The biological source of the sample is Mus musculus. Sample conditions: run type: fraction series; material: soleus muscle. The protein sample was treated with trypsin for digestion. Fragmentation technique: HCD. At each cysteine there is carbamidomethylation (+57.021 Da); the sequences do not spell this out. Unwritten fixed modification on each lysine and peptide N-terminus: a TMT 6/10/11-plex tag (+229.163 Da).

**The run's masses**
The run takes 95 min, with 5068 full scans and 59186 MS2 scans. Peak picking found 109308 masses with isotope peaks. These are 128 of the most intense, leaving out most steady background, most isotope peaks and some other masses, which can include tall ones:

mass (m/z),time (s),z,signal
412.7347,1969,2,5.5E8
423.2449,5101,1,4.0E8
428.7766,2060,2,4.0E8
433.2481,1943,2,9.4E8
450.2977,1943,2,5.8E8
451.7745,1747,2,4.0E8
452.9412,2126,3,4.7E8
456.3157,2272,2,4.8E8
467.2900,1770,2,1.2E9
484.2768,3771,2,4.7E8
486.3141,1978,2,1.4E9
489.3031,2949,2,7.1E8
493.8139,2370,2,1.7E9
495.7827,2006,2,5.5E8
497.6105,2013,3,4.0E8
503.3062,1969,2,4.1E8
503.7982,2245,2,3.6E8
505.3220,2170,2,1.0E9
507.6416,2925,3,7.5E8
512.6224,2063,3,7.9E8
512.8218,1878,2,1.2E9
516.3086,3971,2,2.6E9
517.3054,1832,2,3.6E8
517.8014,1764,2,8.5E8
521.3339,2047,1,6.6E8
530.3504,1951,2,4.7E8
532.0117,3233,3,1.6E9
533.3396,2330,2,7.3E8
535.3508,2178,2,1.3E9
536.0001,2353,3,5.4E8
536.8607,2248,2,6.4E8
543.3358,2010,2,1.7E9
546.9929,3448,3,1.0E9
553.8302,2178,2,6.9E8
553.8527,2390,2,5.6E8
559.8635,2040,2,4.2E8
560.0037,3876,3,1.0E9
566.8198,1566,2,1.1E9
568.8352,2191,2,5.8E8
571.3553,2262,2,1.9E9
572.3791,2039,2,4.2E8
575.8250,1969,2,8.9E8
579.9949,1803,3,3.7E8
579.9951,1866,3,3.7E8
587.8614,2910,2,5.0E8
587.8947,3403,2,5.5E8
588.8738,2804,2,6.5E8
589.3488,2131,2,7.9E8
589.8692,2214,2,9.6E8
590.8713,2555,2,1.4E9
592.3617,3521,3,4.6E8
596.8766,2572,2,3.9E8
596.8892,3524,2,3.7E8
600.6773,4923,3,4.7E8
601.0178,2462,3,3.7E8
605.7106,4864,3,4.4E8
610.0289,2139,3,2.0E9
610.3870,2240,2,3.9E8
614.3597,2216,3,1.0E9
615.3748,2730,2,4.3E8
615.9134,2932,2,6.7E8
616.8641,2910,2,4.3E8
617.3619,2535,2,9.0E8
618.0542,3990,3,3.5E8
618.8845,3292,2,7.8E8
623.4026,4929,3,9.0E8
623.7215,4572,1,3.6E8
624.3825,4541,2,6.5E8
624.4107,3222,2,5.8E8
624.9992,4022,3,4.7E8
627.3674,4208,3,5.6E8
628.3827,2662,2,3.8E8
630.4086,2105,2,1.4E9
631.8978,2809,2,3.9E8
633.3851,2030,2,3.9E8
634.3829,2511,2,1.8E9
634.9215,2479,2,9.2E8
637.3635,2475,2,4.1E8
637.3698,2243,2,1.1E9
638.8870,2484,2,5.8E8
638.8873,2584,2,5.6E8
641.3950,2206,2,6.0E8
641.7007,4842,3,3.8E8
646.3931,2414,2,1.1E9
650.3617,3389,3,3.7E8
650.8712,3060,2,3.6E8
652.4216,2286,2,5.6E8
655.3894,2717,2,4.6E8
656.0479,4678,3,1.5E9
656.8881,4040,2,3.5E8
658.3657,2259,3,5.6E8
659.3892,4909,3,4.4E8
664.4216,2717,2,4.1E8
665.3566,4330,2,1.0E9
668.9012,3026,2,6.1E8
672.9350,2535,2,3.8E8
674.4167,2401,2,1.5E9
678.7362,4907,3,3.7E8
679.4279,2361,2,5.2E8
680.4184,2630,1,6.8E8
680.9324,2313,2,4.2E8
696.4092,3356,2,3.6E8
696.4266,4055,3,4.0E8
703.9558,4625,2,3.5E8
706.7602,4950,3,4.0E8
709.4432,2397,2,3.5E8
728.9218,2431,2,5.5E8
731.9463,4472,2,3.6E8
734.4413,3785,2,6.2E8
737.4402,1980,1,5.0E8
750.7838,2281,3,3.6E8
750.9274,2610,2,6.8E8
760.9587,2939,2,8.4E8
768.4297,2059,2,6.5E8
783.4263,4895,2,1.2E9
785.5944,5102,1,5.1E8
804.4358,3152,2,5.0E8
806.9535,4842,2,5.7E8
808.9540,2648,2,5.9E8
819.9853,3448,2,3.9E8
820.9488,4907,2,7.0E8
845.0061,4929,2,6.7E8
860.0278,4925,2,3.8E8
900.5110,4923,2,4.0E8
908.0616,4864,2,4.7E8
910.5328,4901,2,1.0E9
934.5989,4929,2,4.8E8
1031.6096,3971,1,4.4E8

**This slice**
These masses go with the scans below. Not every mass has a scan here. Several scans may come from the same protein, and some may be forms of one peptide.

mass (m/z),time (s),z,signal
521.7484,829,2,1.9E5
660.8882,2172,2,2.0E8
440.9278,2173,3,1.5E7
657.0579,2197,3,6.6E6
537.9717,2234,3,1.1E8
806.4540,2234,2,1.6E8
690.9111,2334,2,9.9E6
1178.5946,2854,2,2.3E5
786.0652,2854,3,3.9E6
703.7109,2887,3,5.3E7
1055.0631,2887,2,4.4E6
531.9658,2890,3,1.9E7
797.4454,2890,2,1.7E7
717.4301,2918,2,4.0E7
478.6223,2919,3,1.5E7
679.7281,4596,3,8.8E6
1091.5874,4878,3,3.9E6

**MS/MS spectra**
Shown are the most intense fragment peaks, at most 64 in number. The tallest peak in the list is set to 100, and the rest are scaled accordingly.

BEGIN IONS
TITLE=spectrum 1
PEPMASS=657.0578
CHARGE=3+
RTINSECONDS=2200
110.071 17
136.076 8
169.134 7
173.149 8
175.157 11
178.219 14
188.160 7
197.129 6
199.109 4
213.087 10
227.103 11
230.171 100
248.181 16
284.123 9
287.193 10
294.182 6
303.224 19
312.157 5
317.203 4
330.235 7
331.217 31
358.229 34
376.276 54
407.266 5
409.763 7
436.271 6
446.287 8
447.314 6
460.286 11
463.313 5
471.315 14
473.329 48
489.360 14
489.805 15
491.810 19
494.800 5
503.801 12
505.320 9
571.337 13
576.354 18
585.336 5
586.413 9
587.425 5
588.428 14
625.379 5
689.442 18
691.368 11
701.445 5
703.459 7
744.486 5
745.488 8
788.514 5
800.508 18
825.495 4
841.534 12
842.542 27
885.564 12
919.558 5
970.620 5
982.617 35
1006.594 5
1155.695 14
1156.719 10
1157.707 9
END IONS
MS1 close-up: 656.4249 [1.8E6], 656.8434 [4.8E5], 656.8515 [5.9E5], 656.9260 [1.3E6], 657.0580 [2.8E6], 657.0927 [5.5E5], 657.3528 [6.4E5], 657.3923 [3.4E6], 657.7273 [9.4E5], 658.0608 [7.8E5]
Identified fragments:
* 376.276 = y1 +K
* 489.360 = y2 +L
* 588.428 = y3 +V
* 703.459 = y4 +D
* 800.508 = y5 +P
* 587.425 = b1 +K
* 409.763 = b4++ +SSG
* 919.558 = b5 +T
* 460.286 = b5++
* 1006.594 = b6 +S
* 503.801 = b6++
* 585.336 = b7++ +Y
* 691.368 = b9++ +PD
* 494.800 = b6-H2O++
* 312.157 = int(PDV)
* 136.076 = immonium Y
* 230.171 = intact tag
Top candidate: KSSGTSYPDVLK
ID confidence: secure
From: Serine protease 1 (PRSS1, P00760, Bos taurus), a common contaminant

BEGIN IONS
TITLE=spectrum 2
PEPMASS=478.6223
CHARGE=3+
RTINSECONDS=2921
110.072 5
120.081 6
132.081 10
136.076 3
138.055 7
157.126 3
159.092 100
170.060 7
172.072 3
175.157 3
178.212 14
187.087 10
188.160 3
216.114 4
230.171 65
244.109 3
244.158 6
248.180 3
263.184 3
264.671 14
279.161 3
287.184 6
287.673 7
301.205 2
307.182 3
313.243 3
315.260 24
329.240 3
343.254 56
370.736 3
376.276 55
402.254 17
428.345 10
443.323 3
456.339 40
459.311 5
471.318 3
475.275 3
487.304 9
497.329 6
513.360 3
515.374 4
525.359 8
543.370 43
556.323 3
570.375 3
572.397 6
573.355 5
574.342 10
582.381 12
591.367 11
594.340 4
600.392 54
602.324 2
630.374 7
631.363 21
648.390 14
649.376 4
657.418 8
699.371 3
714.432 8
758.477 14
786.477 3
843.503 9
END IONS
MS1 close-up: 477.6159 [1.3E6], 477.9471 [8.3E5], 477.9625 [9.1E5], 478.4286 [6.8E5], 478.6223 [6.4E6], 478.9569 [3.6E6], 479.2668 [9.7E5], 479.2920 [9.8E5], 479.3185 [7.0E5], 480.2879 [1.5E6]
Identified fragments:
* 376.276 = y1 +K
* 591.367 = y3 +NT
* 648.390 = y4 +G
* 343.254 = b1 +L
* 456.339 = b2 +I
* 543.370 = b3 +S
* 600.392 = b4 +G
* 786.477 = b5 +W
* 459.311 = y2-H2O
* 573.355 = y3-H2O
* 574.342 = y3-NH3
* 287.184 = y3-H2O++
* 287.673 = y3-NH3++
* 630.374 = y4-H2O
* 631.363 = y4-NH3
* 525.359 = b3-H2O
* 582.381 = b4-H2O
* 315.260 = a1
* 428.345 = a2
* 515.374 = a3
* 572.397 = a4
* 758.477 = a5
* 172.072 = int(GN)
* 216.114 = int(GW-CO)
* 244.109 = int(GW)
* 159.092 = immonium W
* 230.171 = intact tag
Top candidate: LISGWGNTK
ID confidence: secure
From: Serine protease 1 (PRSS1, P00760, Bos taurus), a common contaminant

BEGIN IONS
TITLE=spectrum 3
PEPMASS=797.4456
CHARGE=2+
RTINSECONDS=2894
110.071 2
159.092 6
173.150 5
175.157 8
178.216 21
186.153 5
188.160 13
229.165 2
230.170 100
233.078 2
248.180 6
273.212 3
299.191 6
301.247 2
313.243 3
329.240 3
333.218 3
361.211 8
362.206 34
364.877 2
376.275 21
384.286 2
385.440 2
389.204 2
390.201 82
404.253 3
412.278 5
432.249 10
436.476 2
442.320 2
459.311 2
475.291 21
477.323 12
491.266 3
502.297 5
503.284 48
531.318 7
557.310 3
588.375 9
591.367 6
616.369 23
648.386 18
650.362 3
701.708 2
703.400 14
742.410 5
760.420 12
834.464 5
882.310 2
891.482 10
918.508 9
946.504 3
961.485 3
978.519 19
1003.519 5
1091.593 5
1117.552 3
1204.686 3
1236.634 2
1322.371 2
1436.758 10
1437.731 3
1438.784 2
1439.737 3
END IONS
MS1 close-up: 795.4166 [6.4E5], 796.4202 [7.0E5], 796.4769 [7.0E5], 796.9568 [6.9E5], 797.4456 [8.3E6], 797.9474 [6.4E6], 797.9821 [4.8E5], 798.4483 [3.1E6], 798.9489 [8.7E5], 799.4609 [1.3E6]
Compared with scan 2, this peptide measures about 160.03 Da heavier. Recurring here: that scan's y1, y3 and y4. Moved by the same mass: that scan's b1 to 503.284 (b2 here), b2 to 616.369 (b3 here), b3 to 703.400 (b4 here), b4 to 760.420 (b5 here), b5 to 946.504 (b6 here).
Identified fragments:
* 376.275 = y1 +K
* 477.323 = y2 +T
* 591.367 = y3 +N
* 648.386 = y4 +G
* 834.464 = y5 +W
* 891.482 = y6 +G
* 978.519 = y7 +S
* 1091.593 = y8 +I
* 1204.686 = y9 +L
* 390.201 = b1 +C
* 503.284 = b2 +L
* 616.369 = b3 +I
* 703.400 = b4 +S
* 760.420 = b5 +G
* 946.504 = b6 +W
* 1003.519 = b7 +G
* 1117.552 = b8 +N
* 459.311 = y2-H2O
* 961.485 = y7-NH3
* 742.410 = b5-H2O
* 362.206 = a1
* 475.291 = a2
* 588.375 = a3
* 918.508 = a6
* 159.092 = immonium W
* 230.170 = intact tag
Top candidate: CLISGWGNTK
ID confidence: secure
From: Serine protease 1 (PRSS1, P00760, Bos taurus), a common contaminant

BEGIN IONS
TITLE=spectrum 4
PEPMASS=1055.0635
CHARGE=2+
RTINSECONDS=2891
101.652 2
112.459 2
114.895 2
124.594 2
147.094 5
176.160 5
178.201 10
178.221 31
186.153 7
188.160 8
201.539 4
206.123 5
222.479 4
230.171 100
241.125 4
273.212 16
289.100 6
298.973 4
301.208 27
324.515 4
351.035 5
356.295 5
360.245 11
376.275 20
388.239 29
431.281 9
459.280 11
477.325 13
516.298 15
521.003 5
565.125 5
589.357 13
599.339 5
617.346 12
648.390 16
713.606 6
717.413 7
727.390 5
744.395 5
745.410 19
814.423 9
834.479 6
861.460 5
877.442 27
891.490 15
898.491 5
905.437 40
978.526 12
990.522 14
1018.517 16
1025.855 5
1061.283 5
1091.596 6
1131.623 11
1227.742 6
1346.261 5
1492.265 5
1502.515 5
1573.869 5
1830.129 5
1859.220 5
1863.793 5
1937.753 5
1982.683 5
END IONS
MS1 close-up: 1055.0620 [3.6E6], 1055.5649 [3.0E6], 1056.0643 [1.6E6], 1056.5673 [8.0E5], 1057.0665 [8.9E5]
Compared with scan 3, this peptide measures about 515.24 Da heavier. Recurring here: scan 3's y1, y2, y4, y5, y6, y7 and y8. Moved by the same mass: scan 3's b1 to 905.437 (b7 here), b2 to 1018.517 (b8 here), b3 to 1131.623 (b9 here).
Identified fragments:
* 376.275 = y1 +K
* 477.325 = y2 +T
* 648.390 = y4 +GN
* 834.479 = y5 +W
* 891.490 = y6 +G
* 978.526 = y7 +S
* 1091.596 = y8 +I
* 861.460 = y14++
* 301.208 = b1 +A
* 388.239 = b2 +S
* 459.280 = b3 +A
* 516.298 = b4 +G
* 617.346 = b5 +T
* 745.410 = b6 +Q
* 905.437 = b7 +C
* 1018.517 = b8 +L
* 1131.623 = b9 +I
* 599.339 = b5-H2O
* 727.390 = b6-H2O
* 273.212 = a1
* 360.245 = a2
* 431.281 = a3
* 589.357 = a5
* 717.413 = a6
* 877.442 = a7
* 990.522 = a8
* 289.100 = int(QC)
* 230.171 = intact tag
Top candidate: ASAGTQCLISGWGNTK
ID confidence: secure
From: Serine protease 1 (PRSS1, P00760, Bos taurus), a common contaminant

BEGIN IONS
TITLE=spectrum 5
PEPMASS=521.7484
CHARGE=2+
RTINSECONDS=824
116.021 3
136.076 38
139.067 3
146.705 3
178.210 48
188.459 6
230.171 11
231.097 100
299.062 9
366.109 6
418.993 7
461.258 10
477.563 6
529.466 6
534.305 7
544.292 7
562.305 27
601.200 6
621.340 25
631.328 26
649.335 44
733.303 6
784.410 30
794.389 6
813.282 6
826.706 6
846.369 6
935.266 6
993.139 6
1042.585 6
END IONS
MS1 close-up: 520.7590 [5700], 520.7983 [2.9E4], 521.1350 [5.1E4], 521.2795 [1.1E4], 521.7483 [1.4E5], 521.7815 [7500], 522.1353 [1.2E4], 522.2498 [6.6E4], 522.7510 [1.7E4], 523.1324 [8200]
Identified fragments:
* 231.097 = y2 +PD
* 461.258 = b3 +SSG
* 562.305 = b4 +T
* 649.335 = b5 +S
* 544.292 = b4-H2O
* 631.328 = b5-H2O
* 794.389 = b6-H2O
* 534.305 = a4
* 621.340 = a5
* 136.076 = immonium Y
* 230.171 = intact tag
Top candidate: SSGTSYPD
ID confidence: secure
From: Serine protease 1 (PRSS1, P00760, Bos taurus), a common contaminant

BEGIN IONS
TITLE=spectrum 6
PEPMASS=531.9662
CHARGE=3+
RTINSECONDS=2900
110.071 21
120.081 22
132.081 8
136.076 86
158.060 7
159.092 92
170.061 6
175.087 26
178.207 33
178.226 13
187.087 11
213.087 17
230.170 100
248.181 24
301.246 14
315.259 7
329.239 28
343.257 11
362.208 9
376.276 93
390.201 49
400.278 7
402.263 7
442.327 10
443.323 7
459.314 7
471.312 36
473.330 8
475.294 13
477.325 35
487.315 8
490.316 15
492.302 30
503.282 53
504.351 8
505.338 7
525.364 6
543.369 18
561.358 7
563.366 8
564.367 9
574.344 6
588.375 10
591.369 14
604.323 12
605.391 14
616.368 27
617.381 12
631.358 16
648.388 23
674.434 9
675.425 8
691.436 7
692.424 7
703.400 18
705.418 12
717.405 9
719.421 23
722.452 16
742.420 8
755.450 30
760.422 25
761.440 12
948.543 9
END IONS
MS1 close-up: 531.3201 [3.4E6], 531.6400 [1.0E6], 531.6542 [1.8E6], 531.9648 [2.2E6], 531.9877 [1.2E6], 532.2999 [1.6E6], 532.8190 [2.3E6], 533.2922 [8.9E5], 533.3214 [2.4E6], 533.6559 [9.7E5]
Same neutral mass as scan 3, in a different charge state and at about the same time. The peaks in common include that scan's b2, b3, b4, b5, y1, y2, y3 and y4.
Identified fragments:
* 376.276 = y1 +K
* 477.325 = y2 +T
* 591.369 = y3 +N
* 648.388 = y4 +G
* 390.201 = b1 +C
* 503.282 = b2 +L
* 616.368 = b3 +I
* 703.400 = b4 +S
* 760.422 = b5 +G
* 459.314 = y2-H2O
* 574.344 = y3-NH3
* 631.358 = y4-NH3
* 362.208 = a1
* 475.294 = a2
* 588.375 = a3
* 159.092 = immonium W
* 230.170 = intact tag
Top candidate: CLISGWGNTK
ID confidence: secure
From: Serine protease 1 (PRSS1, P00760, Bos taurus), a common contaminant

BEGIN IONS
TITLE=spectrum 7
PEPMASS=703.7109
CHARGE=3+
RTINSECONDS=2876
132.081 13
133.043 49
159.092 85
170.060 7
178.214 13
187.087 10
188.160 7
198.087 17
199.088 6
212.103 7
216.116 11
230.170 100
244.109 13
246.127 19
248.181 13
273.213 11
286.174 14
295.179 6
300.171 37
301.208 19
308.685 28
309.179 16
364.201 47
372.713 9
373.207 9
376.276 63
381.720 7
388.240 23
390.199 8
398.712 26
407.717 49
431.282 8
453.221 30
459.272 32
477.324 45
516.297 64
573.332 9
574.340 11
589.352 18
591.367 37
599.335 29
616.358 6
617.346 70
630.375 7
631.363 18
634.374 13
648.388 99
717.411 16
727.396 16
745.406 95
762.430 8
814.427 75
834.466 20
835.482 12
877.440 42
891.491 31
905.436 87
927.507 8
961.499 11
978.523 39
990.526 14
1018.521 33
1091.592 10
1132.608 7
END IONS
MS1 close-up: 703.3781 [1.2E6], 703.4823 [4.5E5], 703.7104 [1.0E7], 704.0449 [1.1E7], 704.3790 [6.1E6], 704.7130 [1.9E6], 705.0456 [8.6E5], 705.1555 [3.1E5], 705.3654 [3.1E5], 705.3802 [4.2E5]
The same neutral mass as scan 4, in a different charge state and at about the same time. Recurring here: scan 4's b7, b8, y1, y2, y4, y5, y6 and y7.
Identified fragments:
* 376.276 = y1 +K
* 477.324 = y2 +T
* 591.367 = y3 +N
* 648.388 = y4 +G
* 834.466 = y5 +W
* 891.491 = y6 +G
* 978.523 = y7 +S
* 301.208 = b1 +A
* 388.240 = b2 +S
* 516.297 = b4 +AG
* 617.346 = b5 +T
* 745.406 = b6 +Q
* 905.436 = b7 +C
* 1018.521 = b8 +L
* 574.340 = y3-NH3
* 630.375 = y4-H2O
* 631.363 = y4-NH3
* 961.499 = y7-NH3
* 599.335 = b5-H2O
* 727.396 = b6-H2O
* 273.213 = a1
* 431.282 = a3
* 589.352 = a5
* 717.411 = a6
* 877.440 = a7
* 990.526 = a8
* 216.116 = int(GW-CO)
* 244.109 = int(GW)
* 133.043 = immonium C(cam)
* 159.092 = immonium W
* 230.170 = intact tag
Top candidate: ASAGTQCLISGWGNTK
ID confidence: secure
From: Serine protease 1 (PRSS1, P00760, Bos taurus), a common contaminant

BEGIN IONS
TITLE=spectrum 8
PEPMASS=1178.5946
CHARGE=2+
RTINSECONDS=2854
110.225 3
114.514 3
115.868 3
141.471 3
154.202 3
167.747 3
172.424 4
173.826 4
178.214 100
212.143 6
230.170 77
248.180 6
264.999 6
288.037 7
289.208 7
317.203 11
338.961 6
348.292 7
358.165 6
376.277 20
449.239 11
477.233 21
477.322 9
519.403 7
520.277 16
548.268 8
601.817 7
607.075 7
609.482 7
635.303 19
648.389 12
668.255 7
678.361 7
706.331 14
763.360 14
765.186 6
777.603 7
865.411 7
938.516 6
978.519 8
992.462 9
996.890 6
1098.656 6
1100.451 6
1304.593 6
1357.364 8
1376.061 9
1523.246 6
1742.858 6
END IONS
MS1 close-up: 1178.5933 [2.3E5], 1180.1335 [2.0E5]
Compared with scan 4, the neutral mass is about 247.06 Da heavier. The peaks in common include scan 4's y1, y2, y4 and y7. Moved by the same mass: scan 4's b1 to 548.268 (b3 here), b2 to 635.303 (b4 here), b3 to 706.331 (b5 here), b4 to 763.360 (b6 here), b6 to 992.462 (b8 here).
Identified fragments:
* 376.277 = y1 +K
* 477.322 = y2 +T
* 648.389 = y4 +GN
* 978.519 = y7 +SGW
* 317.203 = b1 +S
* 477.233 = b2 +C
* 548.268 = b3 +A
* 635.303 = b4 +S
* 706.331 = b5 +A
* 763.360 = b6 +G
* 992.462 = b8 +TQ
* 289.208 = a1
* 449.239 = a2
* 520.277 = a3
* 230.170 = intact tag
Top candidate: SCASAGTQCLISGWGNTK
ID confidence: secure
From: Serine protease 1 (PRSS1, P00760, Bos taurus), a common contaminant

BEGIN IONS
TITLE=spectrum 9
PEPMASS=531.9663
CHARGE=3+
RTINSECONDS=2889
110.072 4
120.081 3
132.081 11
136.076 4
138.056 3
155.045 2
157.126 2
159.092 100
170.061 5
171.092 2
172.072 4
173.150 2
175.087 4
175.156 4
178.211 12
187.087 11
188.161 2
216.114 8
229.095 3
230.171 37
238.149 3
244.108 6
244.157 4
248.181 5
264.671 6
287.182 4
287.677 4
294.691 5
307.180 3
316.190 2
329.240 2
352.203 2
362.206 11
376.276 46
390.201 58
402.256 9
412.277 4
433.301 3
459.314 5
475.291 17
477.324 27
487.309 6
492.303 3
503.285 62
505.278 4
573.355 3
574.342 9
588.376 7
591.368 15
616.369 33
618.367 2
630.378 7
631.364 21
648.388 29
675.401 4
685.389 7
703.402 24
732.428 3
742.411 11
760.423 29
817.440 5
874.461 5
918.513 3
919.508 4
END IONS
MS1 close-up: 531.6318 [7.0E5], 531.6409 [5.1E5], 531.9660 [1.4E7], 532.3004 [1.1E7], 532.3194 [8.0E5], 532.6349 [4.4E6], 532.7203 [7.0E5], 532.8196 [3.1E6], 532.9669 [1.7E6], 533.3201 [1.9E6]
The same precursor as scan 6 and at about the same time. Recurring here: that scan's b2, b3, b4, b5, y1, y2, y3 and y4.
Identified fragments:
* 376.276 = y1 +K
* 477.324 = y2 +T
* 591.368 = y3 +N
* 648.388 = y4 +G
* 390.201 = b1 +C
* 503.285 = b2 +L
* 616.369 = b3 +I
* 703.402 = b4 +S
* 760.423 = b5 +G
* 459.314 = y2-H2O
* 573.355 = y3-H2O
* 574.342 = y3-NH3
* 287.182 = y3-H2O++
* 287.677 = y3-NH3++
* 630.378 = y4-H2O
* 631.364 = y4-NH3
* 817.440 = y5-NH3
* 874.461 = y6-NH3
* 685.389 = b4-H2O
* 742.411 = b5-H2O
* 362.206 = a1
* 475.291 = a2
* 588.376 = a3
* 732.428 = a5
* 172.072 = int(GN)
* 216.114 = int(GW-CO)
* 244.108 = int(GW)
* 159.092 = immonium W
* 230.171 = intact tag
Top candidate: CLISGWGNTK
ID confidence: secure
From: Serine protease 1 (PRSS1, P00760, Bos taurus), a common contaminant

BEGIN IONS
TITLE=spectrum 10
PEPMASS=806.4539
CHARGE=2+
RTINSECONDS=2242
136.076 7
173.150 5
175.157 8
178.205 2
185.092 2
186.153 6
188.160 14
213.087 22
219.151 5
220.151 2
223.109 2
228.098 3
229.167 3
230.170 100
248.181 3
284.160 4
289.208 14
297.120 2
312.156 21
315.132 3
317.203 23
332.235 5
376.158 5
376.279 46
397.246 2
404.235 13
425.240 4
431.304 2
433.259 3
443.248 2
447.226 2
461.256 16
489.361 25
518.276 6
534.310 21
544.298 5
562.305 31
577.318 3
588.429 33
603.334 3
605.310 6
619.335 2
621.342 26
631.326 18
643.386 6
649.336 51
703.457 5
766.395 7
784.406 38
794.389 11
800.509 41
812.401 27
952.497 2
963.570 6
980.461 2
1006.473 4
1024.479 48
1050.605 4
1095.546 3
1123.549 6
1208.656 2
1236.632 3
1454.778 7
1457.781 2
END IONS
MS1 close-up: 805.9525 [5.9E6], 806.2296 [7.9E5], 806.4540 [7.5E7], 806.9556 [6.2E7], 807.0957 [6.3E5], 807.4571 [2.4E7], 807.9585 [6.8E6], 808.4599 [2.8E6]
Relative to scan 1, the neutral mass is about 357.26 Da lighter. The peaks in common include scan 1's y1, y2, y3, y4 and y5. Shifted by that mass: scan 1's b5 to 562.305 (b4 here), b6 to 649.336 (b5 here).
Identified fragments:
* 376.279 = y1 +K
* 489.361 = y2 +L
* 588.429 = y3 +V
* 703.457 = y4 +D
* 800.509 = y5 +P
* 963.570 = y6 +Y
* 1050.605 = y7 +S
* 317.203 = b1 +S
* 404.235 = b2 +S
* 461.256 = b3 +G
* 562.305 = b4 +T
* 649.336 = b5 +S
* 812.401 = b6 +Y
* 1024.479 = b8 +PD
* 1123.549 = b9 +V
* 1236.632 = b10 +L
* 443.248 = b3-H2O
* 544.298 = b4-H2O
* 631.326 = b5-H2O
* 794.389 = b6-H2O
* 1006.473 = b8-H2O
* 289.208 = a1
* 433.259 = a3
* 534.310 = a4
* 621.342 = a5
* 784.406 = a6
* 1095.546 = a9
* 185.092 = int(PD-CO)
* 213.087 = int(PD)
* 312.156 = int(PDV)
* 425.240 = int(PDVL)
* 136.076 = immonium Y
* 230.170 = intact tag
Top candidate: SSGTSYPDVLK
ID confidence: secure
From: Serine protease 1 (PRSS1, P00760, Bos taurus), a common contaminant

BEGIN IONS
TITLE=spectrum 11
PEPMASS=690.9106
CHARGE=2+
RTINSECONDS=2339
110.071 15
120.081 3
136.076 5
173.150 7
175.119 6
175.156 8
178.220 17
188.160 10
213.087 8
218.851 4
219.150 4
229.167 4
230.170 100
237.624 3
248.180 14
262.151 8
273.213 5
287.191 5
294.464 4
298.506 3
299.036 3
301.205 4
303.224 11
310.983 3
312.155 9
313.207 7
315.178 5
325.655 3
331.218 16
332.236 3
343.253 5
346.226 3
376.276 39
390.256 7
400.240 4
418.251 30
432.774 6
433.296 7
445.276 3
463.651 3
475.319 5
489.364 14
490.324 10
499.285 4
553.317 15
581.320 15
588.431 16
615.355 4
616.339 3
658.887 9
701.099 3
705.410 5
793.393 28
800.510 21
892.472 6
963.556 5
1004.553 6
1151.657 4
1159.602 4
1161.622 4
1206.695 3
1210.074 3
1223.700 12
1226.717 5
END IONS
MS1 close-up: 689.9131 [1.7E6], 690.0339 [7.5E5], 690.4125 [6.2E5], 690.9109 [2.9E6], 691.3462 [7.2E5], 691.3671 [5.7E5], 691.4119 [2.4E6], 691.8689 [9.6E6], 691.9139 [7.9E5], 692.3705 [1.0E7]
Relative to scan 10, the neutral mass is about 231.09 Da lighter. Shared peaks include that scan's y1, y2, y3 and y5. Moved by the same mass: scan 10's b4 to 331.218 (b1 here), b5 to 418.251 (b2 here), b6 to 581.320 (b3 here), b8 to 793.393 (b5 here), b9 to 892.472 (b6 here).
Identified fragments:
* 376.276 = y1 +K
* 489.364 = y2 +L
* 588.431 = y3 +V
* 800.510 = y5 +PD
* 331.218 = b1 +T
* 418.251 = b2 +S
* 581.320 = b3 +Y
* 793.393 = b5 +PD
* 892.472 = b6 +V
* 400.240 = b2-H2O
* 303.224 = a1
* 390.256 = a2
* 553.317 = a3
* 312.155 = int(PDV)
* 136.076 = immonium Y
* 230.170 = intact tag
Top candidate: TSYPDVLK
ID confidence: secure
From: Serine protease 1 (PRSS1, P00760, Bos taurus), a common contaminant

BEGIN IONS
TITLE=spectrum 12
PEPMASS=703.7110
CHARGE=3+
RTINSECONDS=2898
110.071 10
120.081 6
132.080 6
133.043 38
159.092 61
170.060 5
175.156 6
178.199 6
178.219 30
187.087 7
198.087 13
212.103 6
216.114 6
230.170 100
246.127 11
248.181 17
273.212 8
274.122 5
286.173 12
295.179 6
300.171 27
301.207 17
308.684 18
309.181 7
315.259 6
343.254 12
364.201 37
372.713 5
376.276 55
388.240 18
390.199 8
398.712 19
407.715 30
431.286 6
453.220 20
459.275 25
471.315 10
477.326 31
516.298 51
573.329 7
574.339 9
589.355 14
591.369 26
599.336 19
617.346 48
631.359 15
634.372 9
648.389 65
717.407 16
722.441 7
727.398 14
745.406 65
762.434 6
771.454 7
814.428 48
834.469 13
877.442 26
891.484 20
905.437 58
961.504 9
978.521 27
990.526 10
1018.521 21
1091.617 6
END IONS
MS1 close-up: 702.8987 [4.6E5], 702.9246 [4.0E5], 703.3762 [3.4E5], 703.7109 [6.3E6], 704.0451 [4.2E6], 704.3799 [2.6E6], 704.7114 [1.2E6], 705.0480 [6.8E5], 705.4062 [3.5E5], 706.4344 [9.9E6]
The same precursor as scan 7 and at about the same time. The peaks in common include that scan's b8, y1, y2, y3, y4, y5, y6 and y7.
Identified fragments:
* 376.276 = y1 +K
* 477.326 = y2 +T
* 591.369 = y3 +N
* 648.389 = y4 +G
* 834.469 = y5 +W
* 891.484 = y6 +G
* 978.521 = y7 +S
* 301.207 = b1 +A
* 388.240 = b2 +S
* 459.275 = b3 +A
* 516.298 = b4 +G
* 617.346 = b5 +T
* 745.406 = b6 +Q
* 905.437 = b7 +C
* 1018.521 = b8 +L
* 574.339 = y3-NH3
* 631.359 = y4-NH3
* 961.504 = y7-NH3
* 599.336 = b5-H2O
* 727.398 = b6-H2O
* 273.212 = a1
* 431.286 = a3
* 589.355 = a5
* 717.407 = a6
* 877.442 = a7
* 990.526 = a8
* 246.127 = int(CL-CO)
* 274.122 = int(CL)
* 133.043 = immonium C(cam)
* 159.092 = immonium W
* 230.170 = intact tag
Top candidate: ASAGTQCLISGWGNTK
ID confidence: secure
From: Serine protease 1 (PRSS1, P00760, Bos taurus), a common contaminant

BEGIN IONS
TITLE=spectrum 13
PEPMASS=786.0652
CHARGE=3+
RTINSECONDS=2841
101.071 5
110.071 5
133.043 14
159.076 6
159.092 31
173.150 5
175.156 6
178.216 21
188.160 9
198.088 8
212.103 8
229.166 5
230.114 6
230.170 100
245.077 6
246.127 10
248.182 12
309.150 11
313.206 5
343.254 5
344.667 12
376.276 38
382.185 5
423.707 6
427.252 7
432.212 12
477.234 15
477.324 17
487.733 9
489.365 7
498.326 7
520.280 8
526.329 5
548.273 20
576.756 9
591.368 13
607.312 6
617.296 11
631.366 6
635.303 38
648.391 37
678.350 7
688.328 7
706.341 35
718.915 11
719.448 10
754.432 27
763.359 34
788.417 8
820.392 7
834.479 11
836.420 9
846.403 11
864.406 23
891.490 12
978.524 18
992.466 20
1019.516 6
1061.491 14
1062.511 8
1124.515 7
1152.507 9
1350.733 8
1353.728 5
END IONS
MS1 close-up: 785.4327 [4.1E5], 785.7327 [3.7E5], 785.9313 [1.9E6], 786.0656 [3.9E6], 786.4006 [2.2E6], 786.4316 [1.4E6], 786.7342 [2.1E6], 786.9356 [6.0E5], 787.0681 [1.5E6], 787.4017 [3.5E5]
Same neutral mass as scan 8, in a different charge state and at about the same time. The peaks in common include that scan's b4, b5, b6, b8, y1, y2, y4 and y7.
Identified fragments:
* 376.276 = y1 +K
* 477.324 = y2 +T
* 591.368 = y3 +N
* 648.391 = y4 +G
* 834.479 = y5 +W
* 891.490 = y6 +G
* 978.524 = y7 +S
* 477.234 = b2 +SC
* 548.273 = b3 +A
* 635.303 = b4 +S
* 706.341 = b5 +A
* 763.359 = b6 +G
* 864.406 = b7 +T
* 992.466 = b8 +Q
* 1152.507 = b9 +C
* 631.366 = y4-NH3
* 788.417 = y12-H2O++
* 617.296 = b4-H2O
* 688.328 = b5-H2O
* 846.403 = b7-H2O
* 520.280 = a3
* 607.312 = a4
* 678.350 = a5
* 836.420 = a7
* 159.076 = int(AS)
* 212.103 = int(TQ-H2O)
* 230.114 = int(TQ)
* 101.071 = immonium Q
* 133.043 = immonium C(cam)
* 159.092 = immonium W
* 230.170 = intact tag
Top candidate: SCASAGTQCLISGWGNTK
ID confidence: secure
From: Serine protease 1 (PRSS1, P00760, Bos taurus), a common contaminant

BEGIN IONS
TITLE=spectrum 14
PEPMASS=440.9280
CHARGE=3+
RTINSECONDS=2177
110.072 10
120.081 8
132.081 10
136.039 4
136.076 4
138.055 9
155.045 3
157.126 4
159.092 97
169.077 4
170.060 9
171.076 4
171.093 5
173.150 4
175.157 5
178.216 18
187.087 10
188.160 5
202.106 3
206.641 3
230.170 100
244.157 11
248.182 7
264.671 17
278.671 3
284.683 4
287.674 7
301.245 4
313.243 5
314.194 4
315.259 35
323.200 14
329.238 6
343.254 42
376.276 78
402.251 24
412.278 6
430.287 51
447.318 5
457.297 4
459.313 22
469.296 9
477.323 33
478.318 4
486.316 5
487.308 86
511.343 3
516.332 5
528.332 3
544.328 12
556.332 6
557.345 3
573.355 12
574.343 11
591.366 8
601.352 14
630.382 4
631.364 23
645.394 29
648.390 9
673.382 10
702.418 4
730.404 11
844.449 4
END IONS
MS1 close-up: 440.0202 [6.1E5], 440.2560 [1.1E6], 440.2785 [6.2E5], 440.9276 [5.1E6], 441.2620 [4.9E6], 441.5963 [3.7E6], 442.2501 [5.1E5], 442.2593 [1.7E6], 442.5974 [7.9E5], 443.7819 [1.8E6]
Relative to scan 2, the neutral mass is about 113.08 Da lighter. Shared peaks include that scan's b1, y1, y3 and y4. Shifted by that mass: scan 2's b3 to 430.287 (b2 here), b4 to 487.308 (b3 here), b5 to 673.382 (b4 here).
Identified fragments:
* 376.276 = y1 +K
* 477.323 = y2 +T
* 591.366 = y3 +N
* 648.390 = y4 +G
* 343.254 = b1 +I
* 430.287 = b2 +S
* 487.308 = b3 +G
* 673.382 = b4 +W
* 730.404 = b5 +G
* 844.449 = b6 +N
* 573.355 = y3-H2O
* 574.343 = y3-NH3
* 287.674 = y3-NH3++
* 630.382 = y4-H2O
* 631.364 = y4-NH3
* 412.278 = b2-H2O
* 469.296 = b3-H2O
* 315.259 = a1
* 459.313 = a3
* 645.394 = a4
* 702.418 = a5
* 159.092 = immonium W
* 230.170 = intact tag
Top candidate: ISGWGNTK
ID confidence: secure
From: Serine protease 1 (PRSS1, P00760, Bos taurus), a common contaminant

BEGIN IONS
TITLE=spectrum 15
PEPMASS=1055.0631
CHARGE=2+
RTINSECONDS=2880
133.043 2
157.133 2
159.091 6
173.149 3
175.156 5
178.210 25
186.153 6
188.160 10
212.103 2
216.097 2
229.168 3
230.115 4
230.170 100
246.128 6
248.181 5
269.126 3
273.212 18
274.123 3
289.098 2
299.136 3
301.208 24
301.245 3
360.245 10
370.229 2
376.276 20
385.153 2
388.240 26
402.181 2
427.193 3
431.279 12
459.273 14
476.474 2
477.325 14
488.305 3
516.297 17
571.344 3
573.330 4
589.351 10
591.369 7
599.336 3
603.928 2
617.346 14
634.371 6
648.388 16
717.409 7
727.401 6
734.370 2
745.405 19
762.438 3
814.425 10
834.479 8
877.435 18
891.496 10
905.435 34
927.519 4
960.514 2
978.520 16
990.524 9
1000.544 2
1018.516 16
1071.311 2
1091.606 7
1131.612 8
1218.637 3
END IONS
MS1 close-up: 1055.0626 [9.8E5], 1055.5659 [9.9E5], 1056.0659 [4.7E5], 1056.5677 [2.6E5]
The same neutral mass as scan 12, at another charge and at about the same time. Recurring here: scan 12's b7, b8, y1, y2, y3, y4, y6 and y7.
Identified fragments:
* 376.276 = y1 +K
* 477.325 = y2 +T
* 591.369 = y3 +N
* 648.388 = y4 +G
* 891.496 = y6 +GW
* 978.520 = y7 +S
* 1091.606 = y8 +I
* 301.208 = b1 +A
* 388.240 = b2 +S
* 459.273 = b3 +A
* 516.297 = b4 +G
* 617.346 = b5 +T
* 745.405 = b6 +Q
* 905.435 = b7 +C
* 1018.516 = b8 +L
* 1131.612 = b9 +I
* 1218.637 = b10 +S
* 960.514 = y7-H2O
* 370.229 = b2-H2O
* 599.336 = b5-H2O
* 727.401 = b6-H2O
* 273.212 = a1
* 360.245 = a2
* 431.279 = a3
* 488.305 = a4
* 589.351 = a5
* 717.409 = a6
* 877.435 = a7
* 990.524 = a8
* 212.103 = int(TQ-H2O)
* 216.097 = int(NT)
* 230.115 = int(TQ)
* 246.128 = int(CL-CO)
* 274.123 = int(CL)
* 289.098 = int(QC)
* 402.181 = int(QCL)
* 133.043 = immonium C(cam)
* 159.091 = immonium W
* 230.170 = intact tag
Top candidate: ASAGTQCLISGWGNTK
ID confidence: secure
From: Serine protease 1 (PRSS1, P00760, Bos taurus), a common contaminant

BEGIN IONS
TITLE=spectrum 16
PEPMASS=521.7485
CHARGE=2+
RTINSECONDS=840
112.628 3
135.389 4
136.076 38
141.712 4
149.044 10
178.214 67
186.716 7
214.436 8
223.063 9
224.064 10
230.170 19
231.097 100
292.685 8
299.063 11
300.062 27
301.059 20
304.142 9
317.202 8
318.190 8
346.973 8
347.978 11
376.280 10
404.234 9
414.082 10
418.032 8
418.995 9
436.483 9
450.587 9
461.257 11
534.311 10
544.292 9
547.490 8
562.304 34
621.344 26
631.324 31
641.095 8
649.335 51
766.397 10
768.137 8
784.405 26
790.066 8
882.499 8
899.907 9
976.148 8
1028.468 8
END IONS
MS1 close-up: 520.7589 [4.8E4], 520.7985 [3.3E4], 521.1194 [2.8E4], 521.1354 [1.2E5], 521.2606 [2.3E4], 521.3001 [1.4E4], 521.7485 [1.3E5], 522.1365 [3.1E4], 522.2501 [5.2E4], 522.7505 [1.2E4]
Same precursor as scan 5 and at about the same time. The peaks in common include scan 5's b3, b4, b5 and y2.
Identified fragments:
* 231.097 = y2 +PD
* 317.202 = b1 +S
* 404.234 = b2 +S
* 461.257 = b3 +G
* 562.304 = b4 +T
* 649.335 = b5 +S
* 544.292 = b4-H2O
* 631.324 = b5-H2O
* 534.311 = a4
* 621.344 = a5
* 136.076 = immonium Y
* 230.170 = intact tag
Top candidate: SSGTSYPD
ID confidence: secure
From: Serine protease 1 (PRSS1, P00760, Bos taurus), a common contaminant

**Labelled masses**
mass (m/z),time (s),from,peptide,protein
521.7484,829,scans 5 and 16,SSGTSYPD,"PRSS1 of Bos taurus, a contaminant"
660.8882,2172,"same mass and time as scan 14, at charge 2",ISGWGNTK,"PRSS1 of Bos taurus, a contaminant"
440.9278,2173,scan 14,ISGWGNTK,"PRSS1 of Bos taurus, a contaminant"
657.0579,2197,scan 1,KSSGTSYPDVLK,"PRSS1 of Bos taurus, a contaminant"
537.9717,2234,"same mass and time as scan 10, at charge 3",SSGTSYPDVLK,"PRSS1 of Bos taurus, a contaminant"
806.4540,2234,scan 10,SSGTSYPDVLK,"PRSS1 of Bos taurus, a contaminant"
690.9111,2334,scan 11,TSYPDVLK,"PRSS1 of Bos taurus, a contaminant"
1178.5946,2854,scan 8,SCASAGTQCLISGWGNTK,"PRSS1 of Bos taurus, a contaminant"
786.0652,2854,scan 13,SCASAGTQCLISGWGNTK,"PRSS1 of Bos taurus, a contaminant"
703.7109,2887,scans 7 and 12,ASAGTQCLISGWGNTK,"PRSS1 of Bos taurus, a contaminant"
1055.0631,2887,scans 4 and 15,ASAGTQCLISGWGNTK,"PRSS1 of Bos taurus, a contaminant"
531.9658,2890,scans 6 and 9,CLISGWGNTK,"PRSS1 of Bos taurus, a contaminant"
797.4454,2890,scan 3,CLISGWGNTK,"PRSS1 of Bos taurus, a contaminant"
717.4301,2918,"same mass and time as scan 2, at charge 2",LISGWGNTK,"PRSS1 of Bos taurus, a contaminant"
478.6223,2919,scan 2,LISGWGNTK,"PRSS1 of Bos taurus, a contaminant"
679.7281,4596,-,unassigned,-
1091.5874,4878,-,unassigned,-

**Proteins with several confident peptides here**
- Scans 1, 2, 3, 4, 5, 6, 7, 8, 9, 10, 11, 12, 13, 14, 15 and 16: 9 peptides of Serine protease 1 (PRSS1, P00760, Bos taurus), a common contaminant. These scans cover residues 131-159 of its 246 residues.